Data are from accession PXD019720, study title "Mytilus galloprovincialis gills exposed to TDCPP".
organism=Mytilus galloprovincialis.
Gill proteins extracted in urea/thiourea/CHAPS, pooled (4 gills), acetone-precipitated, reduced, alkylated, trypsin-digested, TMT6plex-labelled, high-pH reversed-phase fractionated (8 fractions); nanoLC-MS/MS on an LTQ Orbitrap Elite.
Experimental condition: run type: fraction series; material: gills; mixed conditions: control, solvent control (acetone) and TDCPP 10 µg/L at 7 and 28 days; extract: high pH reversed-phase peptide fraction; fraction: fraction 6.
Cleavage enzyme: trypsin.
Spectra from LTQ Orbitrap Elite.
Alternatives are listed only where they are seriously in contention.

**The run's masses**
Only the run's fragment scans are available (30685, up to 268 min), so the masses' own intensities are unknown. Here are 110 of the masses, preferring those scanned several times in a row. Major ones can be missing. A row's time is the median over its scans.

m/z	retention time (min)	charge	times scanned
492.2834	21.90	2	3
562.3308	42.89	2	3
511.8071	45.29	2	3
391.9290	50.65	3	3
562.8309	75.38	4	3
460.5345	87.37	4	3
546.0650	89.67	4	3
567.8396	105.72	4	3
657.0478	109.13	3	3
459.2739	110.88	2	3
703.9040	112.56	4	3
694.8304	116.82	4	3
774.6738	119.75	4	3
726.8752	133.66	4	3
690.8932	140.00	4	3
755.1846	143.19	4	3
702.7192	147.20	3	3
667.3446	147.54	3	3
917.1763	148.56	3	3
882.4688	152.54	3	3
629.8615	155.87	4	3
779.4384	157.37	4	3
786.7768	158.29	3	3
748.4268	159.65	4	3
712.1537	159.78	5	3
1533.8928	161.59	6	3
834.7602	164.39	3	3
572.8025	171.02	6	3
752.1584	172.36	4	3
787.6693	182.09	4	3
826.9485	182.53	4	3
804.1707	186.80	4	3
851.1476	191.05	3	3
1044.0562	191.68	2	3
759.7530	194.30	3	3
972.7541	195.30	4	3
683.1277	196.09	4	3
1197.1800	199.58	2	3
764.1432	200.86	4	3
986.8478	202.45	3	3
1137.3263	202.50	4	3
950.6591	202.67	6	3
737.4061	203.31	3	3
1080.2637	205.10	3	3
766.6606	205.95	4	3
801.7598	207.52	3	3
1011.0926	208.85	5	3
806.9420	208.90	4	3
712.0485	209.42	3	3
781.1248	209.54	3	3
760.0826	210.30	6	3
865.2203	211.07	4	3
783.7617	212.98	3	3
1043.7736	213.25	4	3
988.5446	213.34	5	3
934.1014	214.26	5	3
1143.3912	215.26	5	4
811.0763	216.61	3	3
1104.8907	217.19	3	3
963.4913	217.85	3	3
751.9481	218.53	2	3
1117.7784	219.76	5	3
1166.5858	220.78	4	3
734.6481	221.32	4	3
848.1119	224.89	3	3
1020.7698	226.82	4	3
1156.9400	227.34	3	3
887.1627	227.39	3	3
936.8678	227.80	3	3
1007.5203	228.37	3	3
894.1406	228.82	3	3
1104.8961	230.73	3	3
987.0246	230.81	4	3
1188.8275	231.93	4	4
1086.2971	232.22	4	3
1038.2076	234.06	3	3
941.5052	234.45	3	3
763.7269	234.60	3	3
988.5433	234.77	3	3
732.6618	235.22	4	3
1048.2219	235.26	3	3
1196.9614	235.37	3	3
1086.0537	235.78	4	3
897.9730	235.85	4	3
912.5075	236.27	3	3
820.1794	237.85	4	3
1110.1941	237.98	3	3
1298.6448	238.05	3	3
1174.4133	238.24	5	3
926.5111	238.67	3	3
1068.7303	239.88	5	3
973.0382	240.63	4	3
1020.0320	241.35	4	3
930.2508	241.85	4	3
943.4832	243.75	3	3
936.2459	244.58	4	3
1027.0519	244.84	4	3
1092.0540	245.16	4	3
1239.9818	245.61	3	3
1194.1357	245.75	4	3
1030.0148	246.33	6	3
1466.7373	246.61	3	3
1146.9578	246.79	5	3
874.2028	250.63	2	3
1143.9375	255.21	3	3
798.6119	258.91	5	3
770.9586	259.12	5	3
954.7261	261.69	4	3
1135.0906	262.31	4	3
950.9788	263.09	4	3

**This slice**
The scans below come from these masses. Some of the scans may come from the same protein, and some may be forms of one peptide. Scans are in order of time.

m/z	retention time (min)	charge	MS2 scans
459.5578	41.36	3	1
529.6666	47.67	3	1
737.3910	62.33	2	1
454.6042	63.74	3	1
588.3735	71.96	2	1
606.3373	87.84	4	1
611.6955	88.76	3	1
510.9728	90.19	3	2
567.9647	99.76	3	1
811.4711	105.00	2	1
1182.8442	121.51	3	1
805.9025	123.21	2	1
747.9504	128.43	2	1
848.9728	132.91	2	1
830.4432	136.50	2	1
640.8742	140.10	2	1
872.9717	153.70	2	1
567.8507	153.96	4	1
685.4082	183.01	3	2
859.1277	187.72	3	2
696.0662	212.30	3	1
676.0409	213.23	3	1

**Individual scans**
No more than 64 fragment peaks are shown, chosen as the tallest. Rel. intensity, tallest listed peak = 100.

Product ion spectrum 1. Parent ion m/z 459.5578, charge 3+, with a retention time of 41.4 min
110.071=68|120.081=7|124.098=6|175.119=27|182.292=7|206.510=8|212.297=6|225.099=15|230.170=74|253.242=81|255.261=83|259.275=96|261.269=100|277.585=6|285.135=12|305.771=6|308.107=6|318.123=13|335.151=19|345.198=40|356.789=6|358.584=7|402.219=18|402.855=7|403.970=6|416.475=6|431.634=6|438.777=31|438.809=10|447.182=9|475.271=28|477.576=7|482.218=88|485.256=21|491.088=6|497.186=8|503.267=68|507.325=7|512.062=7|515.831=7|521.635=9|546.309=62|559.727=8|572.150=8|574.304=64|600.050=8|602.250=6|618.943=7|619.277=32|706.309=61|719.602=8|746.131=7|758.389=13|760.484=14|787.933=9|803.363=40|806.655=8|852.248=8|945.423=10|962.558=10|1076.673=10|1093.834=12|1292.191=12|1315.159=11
Assigned peaks: 110.071 is Imm-H, 120.081 is Imm-F, 175.119 is y_1, 225.099 is internal SH, 230.170 is cleaved tag, 285.135 is internal HF, 308.107 is internal FC(cam), 318.123 is y_2-NH3, 335.151 is y_2, 345.198 is b_1, 402.219 is b_2, 475.271 is a_3, 482.218 is y_3, 485.256 is b_3-H2O, 503.267 is b_3, 546.309 is a_4, 574.304 is b_4, 602.250 is y_4-NH3, 619.277 is y_4, 706.309 is y_5, 758.389 is b_6, 803.363 is y_6
Rank 1: (tmt)-N(deam)GTAPSHFC(cam)R [high, 99%]

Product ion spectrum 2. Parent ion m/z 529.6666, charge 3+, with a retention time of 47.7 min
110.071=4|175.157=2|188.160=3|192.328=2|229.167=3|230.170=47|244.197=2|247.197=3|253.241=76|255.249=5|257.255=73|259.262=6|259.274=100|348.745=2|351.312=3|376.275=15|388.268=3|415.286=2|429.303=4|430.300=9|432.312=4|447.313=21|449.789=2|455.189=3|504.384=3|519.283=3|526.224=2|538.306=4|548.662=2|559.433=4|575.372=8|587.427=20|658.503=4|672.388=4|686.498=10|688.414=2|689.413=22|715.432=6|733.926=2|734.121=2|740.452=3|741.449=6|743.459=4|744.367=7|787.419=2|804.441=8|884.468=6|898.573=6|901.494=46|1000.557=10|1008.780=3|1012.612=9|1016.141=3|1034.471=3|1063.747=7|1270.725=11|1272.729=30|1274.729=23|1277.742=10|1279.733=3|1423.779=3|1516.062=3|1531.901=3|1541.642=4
Assigned peaks: 230.170 is cleaved tag, 376.275 is y_1, 429.303 is y_2-H2O, 447.313 is y_2, 449.789 is b_4++, 455.189 is internal PDNQ, 526.224 is internal PDNQA, 559.433 is a_1, 575.372 is y_3, 587.427 is b_1, 658.503 is a_2, 672.388 is y_4-NH3, 686.498 is b_2, 689.413 is y_4, 787.419 is y_5-NH3, 804.441 is y_5, 884.468 is y_6-NH3, 898.573 is b_4, 901.494 is y_6, 1000.557 is y_7, 1012.612 is b_5
Rank 1: (tmt)-K(tmt)VPDNQAK(tmt) [high, 99%]

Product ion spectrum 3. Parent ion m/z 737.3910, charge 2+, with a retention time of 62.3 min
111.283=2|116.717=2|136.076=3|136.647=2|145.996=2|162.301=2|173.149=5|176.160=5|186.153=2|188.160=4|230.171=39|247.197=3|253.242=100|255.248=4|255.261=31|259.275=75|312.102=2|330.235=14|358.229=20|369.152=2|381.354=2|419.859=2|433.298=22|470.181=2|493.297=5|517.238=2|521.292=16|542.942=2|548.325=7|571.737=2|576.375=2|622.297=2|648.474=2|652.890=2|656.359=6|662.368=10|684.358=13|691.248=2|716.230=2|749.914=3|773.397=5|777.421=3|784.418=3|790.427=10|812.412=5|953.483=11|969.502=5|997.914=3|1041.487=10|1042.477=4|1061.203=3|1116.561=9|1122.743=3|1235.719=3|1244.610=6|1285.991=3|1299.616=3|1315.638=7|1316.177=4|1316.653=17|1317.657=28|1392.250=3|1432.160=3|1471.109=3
Assigned peaks: 136.076 is Imm-Y, 230.171 is cleaved tag, 330.235 is a_1, 358.229 is b_1, 433.298 is y_2, 493.297 is a_2, 521.292 is b_2, 548.325 is y_3, 656.359 is a_3, 662.368 is y_4, 684.358 is b_3, 773.397 is y_5-NH3, 784.418 is a_4, 790.427 is y_5, 812.412 is b_4, 953.483 is y_6, 1041.487 is b_6, 1116.561 is y_7
Rank 1: (tmt)-QYYQNDGK(tmt) [high, 99%]

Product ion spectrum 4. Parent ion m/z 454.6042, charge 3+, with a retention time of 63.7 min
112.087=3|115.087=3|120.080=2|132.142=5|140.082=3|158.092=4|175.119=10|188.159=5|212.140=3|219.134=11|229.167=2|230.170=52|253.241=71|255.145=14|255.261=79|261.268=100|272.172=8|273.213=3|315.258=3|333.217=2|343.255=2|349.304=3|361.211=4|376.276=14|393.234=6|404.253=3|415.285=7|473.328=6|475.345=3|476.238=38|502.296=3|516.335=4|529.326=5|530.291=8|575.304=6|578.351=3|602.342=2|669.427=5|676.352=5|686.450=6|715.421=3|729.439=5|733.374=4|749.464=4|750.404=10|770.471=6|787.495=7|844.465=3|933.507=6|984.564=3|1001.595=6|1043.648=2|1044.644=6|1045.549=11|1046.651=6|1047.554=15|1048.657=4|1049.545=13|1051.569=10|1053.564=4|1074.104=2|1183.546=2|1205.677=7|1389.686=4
Assigned peaks: 112.087 is Imm-R-NH3, 158.092 is y_1-NH3, 175.119 is y_1, 230.170 is cleaved tag, 255.145 is y_2-NH3, 272.172 is y_2, 333.217 is a_1, 361.211 is b_1, 476.238 is b_2, 575.304 is b_3, 669.427 is y_4-NH3, 676.352 is b_4, 686.450 is y_4, 733.374 is b_5, 770.471 is y_5-NH3, 787.495 is y_5, 984.564 is y_7-NH3, 1001.595 is y_7
Rank 1: (tmt)-MDVTGK(tmt)PR [high, 99%]

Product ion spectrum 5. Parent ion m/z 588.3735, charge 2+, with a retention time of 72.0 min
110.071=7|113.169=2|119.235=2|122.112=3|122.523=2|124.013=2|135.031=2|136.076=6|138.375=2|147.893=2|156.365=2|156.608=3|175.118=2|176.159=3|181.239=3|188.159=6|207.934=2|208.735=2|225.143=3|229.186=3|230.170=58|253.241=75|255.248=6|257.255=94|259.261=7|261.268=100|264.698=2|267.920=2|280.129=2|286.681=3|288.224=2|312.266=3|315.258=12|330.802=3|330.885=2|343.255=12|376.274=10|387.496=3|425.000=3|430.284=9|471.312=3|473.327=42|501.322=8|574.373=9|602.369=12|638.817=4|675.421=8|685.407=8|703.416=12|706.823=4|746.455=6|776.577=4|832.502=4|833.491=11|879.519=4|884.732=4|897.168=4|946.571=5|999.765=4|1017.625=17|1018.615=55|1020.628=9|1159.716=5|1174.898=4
Assigned peaks: 230.170 is cleaved tag, 315.258 is a_1, 343.255 is b_1, 376.274 is y_1, 430.284 is b_2, 473.327 is y_2, 501.322 is b_3, 574.373 is y_3, 602.369 is b_4, 675.421 is y_4, 685.407 is b_5-H2O, 703.416 is b_5, 746.455 is y_5, 833.491 is y_6
Rank 1: (tmt)-LSATTPK(tmt) [high, 99%]

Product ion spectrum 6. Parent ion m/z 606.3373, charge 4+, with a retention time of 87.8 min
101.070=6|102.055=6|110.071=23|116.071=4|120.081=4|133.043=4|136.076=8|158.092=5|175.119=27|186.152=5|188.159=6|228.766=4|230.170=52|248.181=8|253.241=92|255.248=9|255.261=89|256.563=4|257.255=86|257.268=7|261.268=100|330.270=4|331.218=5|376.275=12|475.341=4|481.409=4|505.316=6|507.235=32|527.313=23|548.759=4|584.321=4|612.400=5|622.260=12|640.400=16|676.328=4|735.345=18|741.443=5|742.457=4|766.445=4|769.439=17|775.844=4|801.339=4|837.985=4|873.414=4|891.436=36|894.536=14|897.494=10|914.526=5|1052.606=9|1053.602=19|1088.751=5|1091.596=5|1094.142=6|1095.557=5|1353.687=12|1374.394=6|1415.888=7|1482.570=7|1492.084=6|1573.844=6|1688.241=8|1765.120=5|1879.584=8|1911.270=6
Assigned peaks: 101.070 is Imm-Q, 102.055 is Imm-E, 133.043 is Imm-C(cam), 136.076 is Imm-Y, 158.092 is y_1-NH3, 175.119 is y_1, 230.170 is cleaved tag, 331.218 is b_1, 507.235 is y_4, 527.313 is b_3-NH3, 622.260 is y_5, 640.400 is b_4-NH3, 735.345 is y_6, 769.439 is b_5-NH3, 891.436 is y_8, 897.494 is b_6-NH3, 914.526 is b_6
Rank 1: (tmt)-TGRLEQPYK(tmt)GVIDC(cam)TAR [fairly high, 90%]

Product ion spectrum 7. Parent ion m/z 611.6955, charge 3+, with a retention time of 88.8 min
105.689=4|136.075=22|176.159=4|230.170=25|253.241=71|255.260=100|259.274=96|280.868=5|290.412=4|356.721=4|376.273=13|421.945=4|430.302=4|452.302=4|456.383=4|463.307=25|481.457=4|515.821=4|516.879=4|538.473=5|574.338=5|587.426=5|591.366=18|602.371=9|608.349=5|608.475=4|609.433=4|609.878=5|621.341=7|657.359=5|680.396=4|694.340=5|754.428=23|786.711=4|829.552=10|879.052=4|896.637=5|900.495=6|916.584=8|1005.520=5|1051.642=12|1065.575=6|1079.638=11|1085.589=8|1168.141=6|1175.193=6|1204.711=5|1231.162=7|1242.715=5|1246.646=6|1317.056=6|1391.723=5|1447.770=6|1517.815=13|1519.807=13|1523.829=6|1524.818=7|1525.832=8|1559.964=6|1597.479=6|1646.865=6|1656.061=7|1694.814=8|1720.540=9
Assigned peaks: 136.075 is Imm-Y, 230.170 is cleaved tag, 376.273 is y_1, 463.307 is y_2, 574.338 is y_3-NH3, 587.426 is b_1, 591.366 is y_3, 754.428 is y_4, 829.552 is b_3, 916.584 is b_4, 1079.638 is b_5, 1242.715 is b_6, 1246.646 is y_8
Rank 1: (tmt)-K(tmt)LESYYQSK(tmt) [high, 99%]

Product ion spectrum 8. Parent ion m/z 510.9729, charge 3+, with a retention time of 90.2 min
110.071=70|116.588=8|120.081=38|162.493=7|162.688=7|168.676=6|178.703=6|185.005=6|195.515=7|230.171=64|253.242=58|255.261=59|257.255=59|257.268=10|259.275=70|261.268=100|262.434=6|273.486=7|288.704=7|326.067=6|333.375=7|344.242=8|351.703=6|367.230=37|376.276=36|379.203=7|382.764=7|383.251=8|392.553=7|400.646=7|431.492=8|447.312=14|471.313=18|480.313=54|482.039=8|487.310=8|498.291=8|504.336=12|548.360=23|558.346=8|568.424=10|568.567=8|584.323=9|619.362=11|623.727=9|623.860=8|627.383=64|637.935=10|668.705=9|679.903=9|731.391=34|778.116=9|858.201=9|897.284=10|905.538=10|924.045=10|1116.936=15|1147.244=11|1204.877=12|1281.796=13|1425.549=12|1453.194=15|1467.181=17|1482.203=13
Assigned peaks: 110.071 is Imm-H, 120.081 is Imm-F, 230.171 is cleaved tag, 351.703 is y_4-H2O++, 367.230 is b_1, 376.276 is y_1, 480.313 is b_2, 487.310 is y_2-NH3, 504.336 is y_2, 619.362 is y_3, 627.383 is b_3
Rank 1: (tmt)-HLFIATDQK(tmt) [high, 98%]

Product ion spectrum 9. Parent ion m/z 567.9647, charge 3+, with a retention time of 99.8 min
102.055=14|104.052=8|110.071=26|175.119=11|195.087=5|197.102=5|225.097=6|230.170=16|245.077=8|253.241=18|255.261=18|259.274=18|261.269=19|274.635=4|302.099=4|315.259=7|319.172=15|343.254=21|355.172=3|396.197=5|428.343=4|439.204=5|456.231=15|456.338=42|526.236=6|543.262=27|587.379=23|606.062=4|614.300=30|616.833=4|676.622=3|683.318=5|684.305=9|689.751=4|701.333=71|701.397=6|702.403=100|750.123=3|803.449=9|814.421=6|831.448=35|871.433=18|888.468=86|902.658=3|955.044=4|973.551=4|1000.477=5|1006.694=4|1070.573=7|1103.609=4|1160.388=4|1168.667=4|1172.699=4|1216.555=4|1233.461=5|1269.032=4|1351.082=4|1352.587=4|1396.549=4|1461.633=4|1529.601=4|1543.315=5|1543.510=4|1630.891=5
Assigned peaks: 102.055 is Imm-E, 104.052 is Imm-M, 110.071 is Imm-H, 175.119 is y_1, 195.087 is internal HG, 197.102 is internal SH-CO, 225.097 is internal SH, 230.170 is cleaved tag, 245.077 is internal DE, 302.099 is internal DEG, 315.259 is a_1, 319.172 is y_3, 343.254 is b_1, 428.343 is a_2, 439.204 is y_4-NH3, 456.231 is y_4, 456.338 is b_2, 526.236 is y_5-NH3, 543.262 is y_5, 587.379 is b_3, 614.300 is y_6, 683.318 is y_7-H2O, 684.305 is y_7-NH3, 701.333 is y_7, 702.403 is b_4, 803.449 is a_5, 814.421 is y_8, 831.448 is b_5, 871.433 is y_9, 888.468 is b_6, 1000.477 is y_10, 1070.573 is b_8-H2O
Rank 1: (tmt)-LLMDEGLSASHGSR [high, 99%]

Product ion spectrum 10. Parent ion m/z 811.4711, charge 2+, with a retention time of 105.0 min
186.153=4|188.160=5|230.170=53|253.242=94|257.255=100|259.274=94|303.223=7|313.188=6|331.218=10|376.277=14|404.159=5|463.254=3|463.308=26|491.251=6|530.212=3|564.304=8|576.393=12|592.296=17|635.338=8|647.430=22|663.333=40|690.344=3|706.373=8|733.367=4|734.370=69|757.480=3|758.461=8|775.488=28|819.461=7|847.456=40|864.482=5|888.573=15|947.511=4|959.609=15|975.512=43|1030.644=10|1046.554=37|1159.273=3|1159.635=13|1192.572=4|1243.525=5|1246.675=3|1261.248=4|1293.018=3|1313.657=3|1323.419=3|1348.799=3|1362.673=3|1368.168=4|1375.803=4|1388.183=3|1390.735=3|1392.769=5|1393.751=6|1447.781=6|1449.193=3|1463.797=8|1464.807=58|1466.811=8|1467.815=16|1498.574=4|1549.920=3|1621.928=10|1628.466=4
Assigned peaks: 230.170 is cleaved tag, 303.223 is a_1, 313.188 is internal AIQ, 331.218 is b_1, 376.277 is y_1, 404.159 is internal C(cam)TAA, 463.254 is a_2, 463.308 is y_2, 491.251 is b_2, 564.304 is a_3, 576.393 is y_3, 592.296 is b_3, 635.338 is a_4, 647.430 is y_4, 663.333 is b_4, 706.373 is a_5, 734.370 is b_5, 757.480 is y_5-H2O, 758.461 is y_5-NH3, 775.488 is y_5, 819.461 is a_6, 847.456 is b_6, 888.573 is y_6, 959.609 is y_7, 975.512 is b_7, 1030.644 is y_8, 1046.554 is b_8, 1159.635 is b_9, 1246.675 is b_10, 1621.928 is precursor
Rank 1: (tmt)-TC(cam)TAAIQAISK(tmt) [high, 99%]

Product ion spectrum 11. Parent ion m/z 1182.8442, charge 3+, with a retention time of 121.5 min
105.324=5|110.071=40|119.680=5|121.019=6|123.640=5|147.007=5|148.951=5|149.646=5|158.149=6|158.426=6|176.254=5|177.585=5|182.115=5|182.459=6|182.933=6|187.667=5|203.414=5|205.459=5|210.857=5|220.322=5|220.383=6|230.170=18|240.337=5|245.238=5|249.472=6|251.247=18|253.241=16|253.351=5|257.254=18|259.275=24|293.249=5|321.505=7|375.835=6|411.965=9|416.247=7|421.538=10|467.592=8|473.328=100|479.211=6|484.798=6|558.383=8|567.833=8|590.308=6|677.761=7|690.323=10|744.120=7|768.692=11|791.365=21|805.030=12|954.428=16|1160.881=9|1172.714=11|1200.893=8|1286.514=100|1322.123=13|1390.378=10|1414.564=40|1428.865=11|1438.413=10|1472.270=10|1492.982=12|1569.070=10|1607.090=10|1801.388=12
Assigned peaks: 110.071 is Imm-H, 230.170 is cleaved tag, 416.247 is b_1, 473.328 is y_2, 690.323 is b_3, 791.365 is b_4, 954.428 is b_5, 1286.514 is b_8, 1414.564 is b_9
Rank 1: (tmt)-WC(cam)NTYC(cam)GDQHAAC(cam)SPDLC(cam)QC(cam)SC(cam)IPK(tmt) [fairly high, 90%]

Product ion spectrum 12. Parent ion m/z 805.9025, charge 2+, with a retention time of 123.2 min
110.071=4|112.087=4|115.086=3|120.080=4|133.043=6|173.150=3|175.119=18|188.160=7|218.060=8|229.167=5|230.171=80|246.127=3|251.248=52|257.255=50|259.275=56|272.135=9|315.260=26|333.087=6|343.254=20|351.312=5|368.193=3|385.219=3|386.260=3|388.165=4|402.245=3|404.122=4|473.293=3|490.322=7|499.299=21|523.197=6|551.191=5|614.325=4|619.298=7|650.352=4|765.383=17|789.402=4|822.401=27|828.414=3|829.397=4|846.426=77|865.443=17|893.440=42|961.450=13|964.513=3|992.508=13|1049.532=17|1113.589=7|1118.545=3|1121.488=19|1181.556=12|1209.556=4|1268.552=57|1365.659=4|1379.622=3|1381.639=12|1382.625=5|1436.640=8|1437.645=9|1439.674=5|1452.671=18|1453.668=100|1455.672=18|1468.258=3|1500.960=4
Assigned peaks: 112.087 is Imm-R-NH3, 120.080 is Imm-F, 133.043 is Imm-C(cam), 175.119 is y_1, 218.060 is internal GC(cam), 230.171 is cleaved tag, 272.135 is y_2-NH3, 315.260 is a_1, 333.087 is internal C(cam)N(deam)G, 343.254 is b_1, 385.219 is y_3-NH3, 388.165 is internal C(cam)IN, 402.245 is y_3, 404.122 is internal C(cam)N(deam)GA, 490.322 is b_2, 619.298 is y_5, 650.352 is b_3, 765.383 is b_4, 789.402 is y_7, 822.401 is b_5, 829.397 is y_8-NH3, 846.426 is y_8, 865.443 is a_6, 893.440 is b_6, 961.450 is y_9, 964.513 is a_7, 992.508 is b_7, 1049.532 is b_8, 1121.488 is y_10, 1209.556 is b_9, 1268.552 is y_11
Rank 1: (tmt)-IFC(cam)N(deam)GAVGC(cam)INR [high, 99%]

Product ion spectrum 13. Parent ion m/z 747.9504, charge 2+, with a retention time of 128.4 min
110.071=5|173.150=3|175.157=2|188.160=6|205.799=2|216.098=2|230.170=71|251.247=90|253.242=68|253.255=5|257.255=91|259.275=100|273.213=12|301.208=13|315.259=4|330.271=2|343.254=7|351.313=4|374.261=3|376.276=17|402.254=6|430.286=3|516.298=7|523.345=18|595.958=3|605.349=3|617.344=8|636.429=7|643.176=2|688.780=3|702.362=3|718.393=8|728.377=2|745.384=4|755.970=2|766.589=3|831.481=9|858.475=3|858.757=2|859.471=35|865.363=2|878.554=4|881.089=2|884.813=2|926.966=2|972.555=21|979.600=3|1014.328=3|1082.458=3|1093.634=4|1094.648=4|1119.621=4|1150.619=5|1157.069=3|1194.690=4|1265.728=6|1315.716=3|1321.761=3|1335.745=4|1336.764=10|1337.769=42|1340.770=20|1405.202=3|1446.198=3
Assigned peaks: 230.170 is cleaved tag, 273.213 is a_1, 301.208 is b_1, 374.261 is a_2, 376.276 is y_1, 402.254 is b_2, 516.298 is b_3, 523.345 is y_2, 617.344 is b_4, 636.429 is y_3, 728.377 is b_5-H2O, 831.481 is a_6, 859.471 is b_6, 878.554 is y_5, 972.555 is b_7, 979.600 is y_6, 1093.634 is y_7, 1119.621 is b_8, 1194.690 is y_8
Rank 1: (tmt)-ATNTELLFK(tmt) [high, 99%]

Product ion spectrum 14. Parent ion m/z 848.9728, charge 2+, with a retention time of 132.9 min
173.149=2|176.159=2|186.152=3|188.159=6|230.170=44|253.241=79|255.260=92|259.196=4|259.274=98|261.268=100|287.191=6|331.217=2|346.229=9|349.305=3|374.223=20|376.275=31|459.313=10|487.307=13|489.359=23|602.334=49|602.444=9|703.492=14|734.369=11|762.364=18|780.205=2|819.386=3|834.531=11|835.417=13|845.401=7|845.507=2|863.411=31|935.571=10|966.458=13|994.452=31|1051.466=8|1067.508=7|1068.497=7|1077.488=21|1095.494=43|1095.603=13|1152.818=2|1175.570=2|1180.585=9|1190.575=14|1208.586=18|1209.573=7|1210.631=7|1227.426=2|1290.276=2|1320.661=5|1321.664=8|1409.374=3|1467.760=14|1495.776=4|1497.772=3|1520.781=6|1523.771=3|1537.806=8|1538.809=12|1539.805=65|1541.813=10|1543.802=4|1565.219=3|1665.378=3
Assigned peaks: 230.170 is cleaved tag, 259.196 is a_1, 287.191 is b_1, 346.229 is a_2, 374.223 is b_2, 376.275 is y_1, 459.313 is a_3, 487.307 is b_3, 489.359 is y_2, 602.334 is b_4, 602.444 is y_3, 703.492 is y_4, 734.369 is a_5, 762.364 is b_5, 834.531 is y_5, 835.417 is a_6, 845.401 is b_6-H2O, 863.411 is b_6, 935.571 is y_6, 966.458 is a_7, 994.452 is b_7, 1067.508 is a_8, 1077.488 is b_8-H2O, 1095.494 is b_8, 1095.603 is y_7, 1180.585 is a_9, 1190.575 is b_9-H2O, 1208.586 is b_9, 1210.631 is y_8, 1321.664 is b_10
Rank 1: (tmt)-GSIDC(cam)TMTIIK(tmt) [high, 99%]

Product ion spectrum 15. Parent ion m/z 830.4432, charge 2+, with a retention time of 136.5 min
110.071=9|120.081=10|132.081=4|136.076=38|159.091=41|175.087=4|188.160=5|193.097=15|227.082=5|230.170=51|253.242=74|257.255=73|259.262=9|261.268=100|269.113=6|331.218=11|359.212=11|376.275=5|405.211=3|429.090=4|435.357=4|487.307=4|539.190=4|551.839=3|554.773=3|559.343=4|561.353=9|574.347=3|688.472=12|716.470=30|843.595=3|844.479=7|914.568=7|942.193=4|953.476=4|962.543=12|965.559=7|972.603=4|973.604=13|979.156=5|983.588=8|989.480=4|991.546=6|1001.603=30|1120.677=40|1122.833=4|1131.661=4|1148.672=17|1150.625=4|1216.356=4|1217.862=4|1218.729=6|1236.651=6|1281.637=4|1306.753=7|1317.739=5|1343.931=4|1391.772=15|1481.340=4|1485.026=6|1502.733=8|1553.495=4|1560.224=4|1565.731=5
Assigned peaks: 120.081 is Imm-F, 136.076 is Imm-Y, 159.091 is Imm-W, 230.170 is cleaved tag, 269.113 is y_2, 331.218 is a_1, 359.212 is b_1, 688.472 is a_2, 716.470 is b_2, 914.568 is b_4, 973.604 is a_5, 983.588 is b_5-H2O, 1001.603 is b_5, 1120.677 is a_6, 1148.672 is b_6, 1391.772 is b_8
Rank 1: (tmt)-EK(tmt)PTSFWGYS [high, 99%]

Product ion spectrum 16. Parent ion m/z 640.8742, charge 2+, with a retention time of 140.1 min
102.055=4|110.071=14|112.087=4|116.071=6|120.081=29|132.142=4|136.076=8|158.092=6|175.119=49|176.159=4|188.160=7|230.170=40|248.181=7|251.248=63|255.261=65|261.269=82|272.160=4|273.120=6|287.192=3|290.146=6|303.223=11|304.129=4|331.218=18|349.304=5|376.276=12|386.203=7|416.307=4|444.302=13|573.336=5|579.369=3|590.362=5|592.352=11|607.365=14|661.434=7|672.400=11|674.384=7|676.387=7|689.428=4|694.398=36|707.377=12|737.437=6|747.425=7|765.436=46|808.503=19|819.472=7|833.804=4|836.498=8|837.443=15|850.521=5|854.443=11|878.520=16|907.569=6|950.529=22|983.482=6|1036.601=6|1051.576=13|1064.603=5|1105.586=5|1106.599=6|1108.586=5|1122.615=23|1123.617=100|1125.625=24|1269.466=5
Assigned peaks: 112.087 is Imm-R-NH3, 136.076 is Imm-Y, 158.092 is y_1-NH3, 175.119 is y_1, 230.170 is cleaved tag, 272.160 is internal SAL, 273.120 is y_2-NH3, 290.146 is y_2, 303.223 is a_1, 331.218 is b_1, 386.203 is y_3-NH3, 416.307 is a_2, 444.302 is b_2, 579.369 is a_3, 607.365 is b_3, 674.384 is y_6, 676.387 is b_4-H2O, 694.398 is b_4, 737.437 is a_5, 747.425 is b_5-H2O, 765.436 is b_5, 837.443 is y_7, 850.521 is a_6, 878.520 is b_6, 950.529 is y_8
Rank 1: (tmt)-TLYSALLDR [high, 99%]

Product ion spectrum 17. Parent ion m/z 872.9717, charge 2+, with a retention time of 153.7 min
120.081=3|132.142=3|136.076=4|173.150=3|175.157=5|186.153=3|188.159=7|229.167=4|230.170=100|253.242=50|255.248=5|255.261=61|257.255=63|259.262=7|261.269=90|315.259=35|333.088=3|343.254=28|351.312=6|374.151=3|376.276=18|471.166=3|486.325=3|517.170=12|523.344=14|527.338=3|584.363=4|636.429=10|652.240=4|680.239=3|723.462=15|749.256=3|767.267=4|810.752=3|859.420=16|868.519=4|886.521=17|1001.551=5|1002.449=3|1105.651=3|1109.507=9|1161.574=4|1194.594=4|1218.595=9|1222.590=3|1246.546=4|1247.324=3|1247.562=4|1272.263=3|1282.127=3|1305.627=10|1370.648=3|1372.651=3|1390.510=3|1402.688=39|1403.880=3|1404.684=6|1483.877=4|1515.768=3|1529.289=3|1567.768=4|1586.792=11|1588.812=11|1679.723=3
Assigned peaks: 120.081 is Imm-F, 136.076 is Imm-Y, 230.170 is cleaved tag, 315.259 is a_1, 333.088 is internal GC(cam)D, 343.254 is b_1, 376.276 is y_1, 517.170 is internal PSGC(cam)D, 523.344 is y_2, 527.338 is b_3, 584.363 is b_4, 636.429 is y_3, 680.239 is internal PSGC(cam)DY, 723.462 is y_4, 859.420 is b_6, 868.519 is y_5-H2O, 886.521 is y_5, 1001.551 is y_6, 1109.507 is b_8, 1161.574 is y_7, 1218.595 is y_8, 1222.590 is b_9, 1305.627 is y_9, 1402.688 is y_10
Rank 1: (tmt)-LPSGC(cam)DYSLFK(tmt) [high, 99%]

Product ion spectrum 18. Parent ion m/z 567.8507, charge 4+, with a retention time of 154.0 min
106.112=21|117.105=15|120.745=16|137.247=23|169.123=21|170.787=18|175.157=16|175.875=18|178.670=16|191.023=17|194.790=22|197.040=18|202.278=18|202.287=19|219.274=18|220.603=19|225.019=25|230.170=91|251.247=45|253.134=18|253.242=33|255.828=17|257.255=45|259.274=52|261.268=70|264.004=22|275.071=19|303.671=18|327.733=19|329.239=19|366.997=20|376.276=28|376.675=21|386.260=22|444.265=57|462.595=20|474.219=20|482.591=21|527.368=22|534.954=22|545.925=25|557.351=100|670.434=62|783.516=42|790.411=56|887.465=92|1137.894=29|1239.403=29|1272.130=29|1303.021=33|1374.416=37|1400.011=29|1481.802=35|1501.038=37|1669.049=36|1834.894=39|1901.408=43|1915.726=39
Assigned peaks: 230.170 is cleaved tag, 376.276 is y_1, 444.265 is b_2, 557.351 is b_3, 670.434 is b_4, 783.516 is b_5, 790.411 is y_5, 887.465 is y_6
Rank 1: (tmt)-DVILLLQK(tmt)PPDDSK(tmt) [high, 98%]

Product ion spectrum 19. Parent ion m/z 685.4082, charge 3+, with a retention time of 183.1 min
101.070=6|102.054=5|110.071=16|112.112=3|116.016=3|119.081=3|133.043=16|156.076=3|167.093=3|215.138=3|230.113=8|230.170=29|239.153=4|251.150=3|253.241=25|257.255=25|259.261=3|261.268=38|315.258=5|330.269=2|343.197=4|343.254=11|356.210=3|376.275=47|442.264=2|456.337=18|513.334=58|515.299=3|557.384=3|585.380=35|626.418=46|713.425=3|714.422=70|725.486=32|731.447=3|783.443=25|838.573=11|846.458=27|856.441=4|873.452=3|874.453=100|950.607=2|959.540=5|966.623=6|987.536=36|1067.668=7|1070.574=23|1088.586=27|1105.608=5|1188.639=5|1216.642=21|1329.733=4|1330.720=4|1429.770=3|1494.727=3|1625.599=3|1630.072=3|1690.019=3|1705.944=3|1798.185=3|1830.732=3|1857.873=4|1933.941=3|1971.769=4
Assigned peaks: 101.070 is Imm-Q, 102.054 is Imm-E, 110.071 is Imm-H, 133.043 is Imm-C(cam), 215.138 is internal IT, 230.113 is internal TQ, 230.170 is cleaved tag, 251.150 is internal LH, 315.258 is a_1, 343.197 is internal ITQ, 343.254 is b_1, 376.275 is y_1, 442.264 is internal TQIV, 456.337 is b_2, 513.334 is y_2, 557.384 is a_3, 585.380 is b_3, 626.418 is y_3, 714.422 is b_4, 725.486 is y_4, 838.573 is y_5, 846.458 is a_5, 856.441 is b_5-H2O, 874.453 is b_5, 959.540 is a_6, 966.623 is y_6, 987.536 is b_6, 1067.668 is y_7, 1070.574 is b_7-H2O, 1088.586 is b_7, 1216.642 is b_8, 1329.733 is b_9
Rank 1: (tmt)-LIEEC(cam)ITQIVLHK(tmt) [high, 99%]

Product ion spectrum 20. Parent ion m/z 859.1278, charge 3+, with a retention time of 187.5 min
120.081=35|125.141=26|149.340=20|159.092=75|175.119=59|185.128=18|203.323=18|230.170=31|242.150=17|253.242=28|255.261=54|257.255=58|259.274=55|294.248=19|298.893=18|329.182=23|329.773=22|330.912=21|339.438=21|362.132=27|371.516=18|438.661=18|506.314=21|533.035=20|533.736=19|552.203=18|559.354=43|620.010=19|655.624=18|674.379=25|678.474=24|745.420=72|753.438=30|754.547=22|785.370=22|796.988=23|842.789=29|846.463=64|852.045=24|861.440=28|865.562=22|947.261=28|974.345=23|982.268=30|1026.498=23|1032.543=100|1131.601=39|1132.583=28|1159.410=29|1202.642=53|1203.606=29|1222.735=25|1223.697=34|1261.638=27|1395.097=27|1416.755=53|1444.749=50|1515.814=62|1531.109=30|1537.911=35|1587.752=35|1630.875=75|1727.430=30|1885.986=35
Assigned peaks: 120.081 is Imm-F, 159.092 is Imm-W, 175.119 is y_1, 242.150 is b_2, 329.182 is b_3, 559.354 is y_5, 674.379 is y_6, 745.420 is y_7, 846.463 is y_8, 1032.543 is y_9, 1131.601 is y_10, 1202.642 is y_11, 1416.755 is a_13, 1444.749 is b_13, 1515.814 is y_14-H2O, 1630.875 is y_15
Rank 1: LQSFSEPRPAFLAVWTADTVALR [high, 99%]

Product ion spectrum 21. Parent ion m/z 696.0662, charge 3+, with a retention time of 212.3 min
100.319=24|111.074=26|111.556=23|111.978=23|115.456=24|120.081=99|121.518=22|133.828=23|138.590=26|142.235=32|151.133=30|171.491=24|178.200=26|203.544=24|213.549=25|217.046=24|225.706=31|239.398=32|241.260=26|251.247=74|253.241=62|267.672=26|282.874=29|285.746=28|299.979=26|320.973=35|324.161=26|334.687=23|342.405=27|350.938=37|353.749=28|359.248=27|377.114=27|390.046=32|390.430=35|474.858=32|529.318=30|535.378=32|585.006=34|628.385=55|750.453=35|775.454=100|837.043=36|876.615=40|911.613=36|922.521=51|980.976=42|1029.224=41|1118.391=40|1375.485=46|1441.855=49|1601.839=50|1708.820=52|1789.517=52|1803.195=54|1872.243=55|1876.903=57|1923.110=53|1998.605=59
Assigned peaks: 120.081 is Imm-F, 359.248 is y_1-NH3, 529.318 is b_3, 628.385 is b_4, 750.453 is y_5, 775.454 is b_5, 922.521 is b_6
Rank 1: (tmt)-IADVFFVVDTSSSLK(tmt) [fairly high, 90%]

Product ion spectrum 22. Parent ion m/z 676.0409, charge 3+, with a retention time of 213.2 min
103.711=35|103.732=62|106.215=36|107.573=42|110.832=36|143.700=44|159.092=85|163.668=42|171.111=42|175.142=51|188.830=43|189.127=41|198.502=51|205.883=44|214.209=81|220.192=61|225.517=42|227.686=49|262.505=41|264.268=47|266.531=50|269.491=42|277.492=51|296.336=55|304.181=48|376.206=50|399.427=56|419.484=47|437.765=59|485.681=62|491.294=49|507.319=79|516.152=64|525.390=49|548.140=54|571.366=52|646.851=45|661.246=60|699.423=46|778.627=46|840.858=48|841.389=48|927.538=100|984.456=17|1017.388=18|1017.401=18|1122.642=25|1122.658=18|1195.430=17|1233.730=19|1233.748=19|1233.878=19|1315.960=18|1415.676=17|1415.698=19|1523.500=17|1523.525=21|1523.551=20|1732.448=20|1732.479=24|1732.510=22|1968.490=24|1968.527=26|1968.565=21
Assigned peaks: 159.092 is Imm-W, 507.319 is y_2, 571.366 is b_3, 699.423 is b_4, 927.538 is b_6
Rank 1: (tmt)-LLDQLDWYATAMK(tmt) [fairly high, 90%]

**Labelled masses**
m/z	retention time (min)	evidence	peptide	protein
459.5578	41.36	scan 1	(tmt)-N(deam)GTAPSHFC(cam)R	Small ribosomal subunit protein eS19 (A0A8B6HL62)
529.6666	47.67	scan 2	(tmt)-K(tmt)VPDNQAK(tmt)	Ornithine aminotransferase (A0A8B6GMH2)
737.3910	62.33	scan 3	(tmt)-QYYQNDGK(tmt)	a variant or close relative of Chitin-binding type-4 domain-containing protein (A0A3R5SNF3)
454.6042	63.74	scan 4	(tmt)-MDVTGK(tmt)PR	Sperm-associated antigen 17 (A0A8B6EU46)
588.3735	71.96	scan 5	(tmt)-LSATTPK(tmt)	Translation initiation factor 4E (A0A8B6BYL3)
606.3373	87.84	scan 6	(tmt)-TGRLEQPYK(tmt)GVIDC(cam)TAR	ADP/ATP translocase (A0A8B6GV47)
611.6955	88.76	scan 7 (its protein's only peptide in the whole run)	(tmt)-K(tmt)LESYYQSK(tmt)	Coiled-coil-helix-coiled-coil-helix domain-containing protein 3, mitochondrial (A0A8B6HGJ1) (rests on one peptide)
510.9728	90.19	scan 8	(tmt)-HLFIATDQK(tmt)	GDP-fucose protein O-fucosyltransferase 1 (A0A8B6CVY9)
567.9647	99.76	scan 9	(tmt)-LLMDEGLSASHGSR	a variant or close relative of VWFA domain-containing protein (A0A8B6EJF4)
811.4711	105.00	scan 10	(tmt)-TC(cam)TAAIQAISK(tmt)	VWFA domain-containing protein (A0A8B6EJF4)
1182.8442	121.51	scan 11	(tmt)-WC(cam)NTYC(cam)GDQHAAC(cam)SPDLC(cam)QC(cam)SC(cam)IPK(tmt)	a variant or close relative of Chitin-binding type-4 domain-containing protein (A0A3R5SNF3)
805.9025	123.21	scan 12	(tmt)-IFC(cam)N(deam)GAVGC(cam)INR	Uncharacterized protein (A0A8B6D786)
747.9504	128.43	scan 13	(tmt)-ATNTELLFK(tmt)	VWFA domain-containing protein (A0A8B6EJF4)
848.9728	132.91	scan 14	(tmt)-GSIDC(cam)TMTIIK(tmt)	ADP/ATP translocase (A0A8B6GV47)
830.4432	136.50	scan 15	(tmt)-EK(tmt)PTSFWGYS	GDP-fucose protein O-fucosyltransferase 1 (A0A8B6CVY9)
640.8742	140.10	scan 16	(tmt)-TLYSALLDR	Uncharacterized protein (A0A8B6D786)
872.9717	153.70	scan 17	(tmt)-LPSGC(cam)DYSLFK(tmt)	Translation initiation factor 4E (A0A8B6BYL3)
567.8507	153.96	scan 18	(tmt)-DVILLLQK(tmt)PPDDSK(tmt)	Sperm-associated antigen 17 (A0A8B6EU46)
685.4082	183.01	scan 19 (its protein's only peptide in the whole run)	(tmt)-LIEEC(cam)ITQIVLHK(tmt)	Diaphanous 2 (A0A8B6H362) (rests on one peptide)
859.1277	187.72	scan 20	LQSFSEPRPAFLAVWTADTVALR	C1q domain-containing protein (A0A8B6D0S5)
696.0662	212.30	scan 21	(tmt)-IADVFFVVDTSSSLK(tmt)	VWFA domain-containing protein (A0A8B6EJF4)
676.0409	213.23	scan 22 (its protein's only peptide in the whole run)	(tmt)-LLDQLDWYATAMK(tmt)	NADPH-dependent FMN reductase-like domain-containing protein (A0A8B6DJF1) (rests on one peptide)

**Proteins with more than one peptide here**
- Scans 3 and 11: 2 peptides of Chitin-binding type-4 domain-containing protein (AM593_03898, A0A3R5SNF3) or of its close relatives.
- Scans 4 and 18: 2 peptides of Sperm-associated antigen 17 (MGAL_10B059837, A0A8B6EU46). These scans cover residues 285-298 and 2098-2105 of its 2310 residues.
- Scans 5 and 17: 2 peptides of Translation initiation factor 4E (MGAL_10B077300, A0A8B6BYL3). These scans cover residues 225-231 and 771-781 of its 903 residues.
- Scans 6 and 14: 2 peptides of ADP/ATP translocase (MGAL_10B012675, A0A8B6GV47). These scans cover residues 44-60 and 249-259 of its 303 residues.
- Scans 8 and 15: 2 peptides of GDP-fucose protein O-fucosyltransferase 1 (MGAL_10B009096, A0A8B6CVY9). These scans cover residues 276-284 and 341-350 of its 350 residues.
- Scans 9, 10, 13 and 21: 4 peptides of VWFA domain-containing protein (MGAL_10B053114, A0A8B6EJF4) or of its close relatives.
- Scans 12 and 16: 2 peptides of Uncharacterized protein (MGAL_10B077959, A0A8B6D786). These scans cover residues 74-85 and 151-159 of its 169 residues.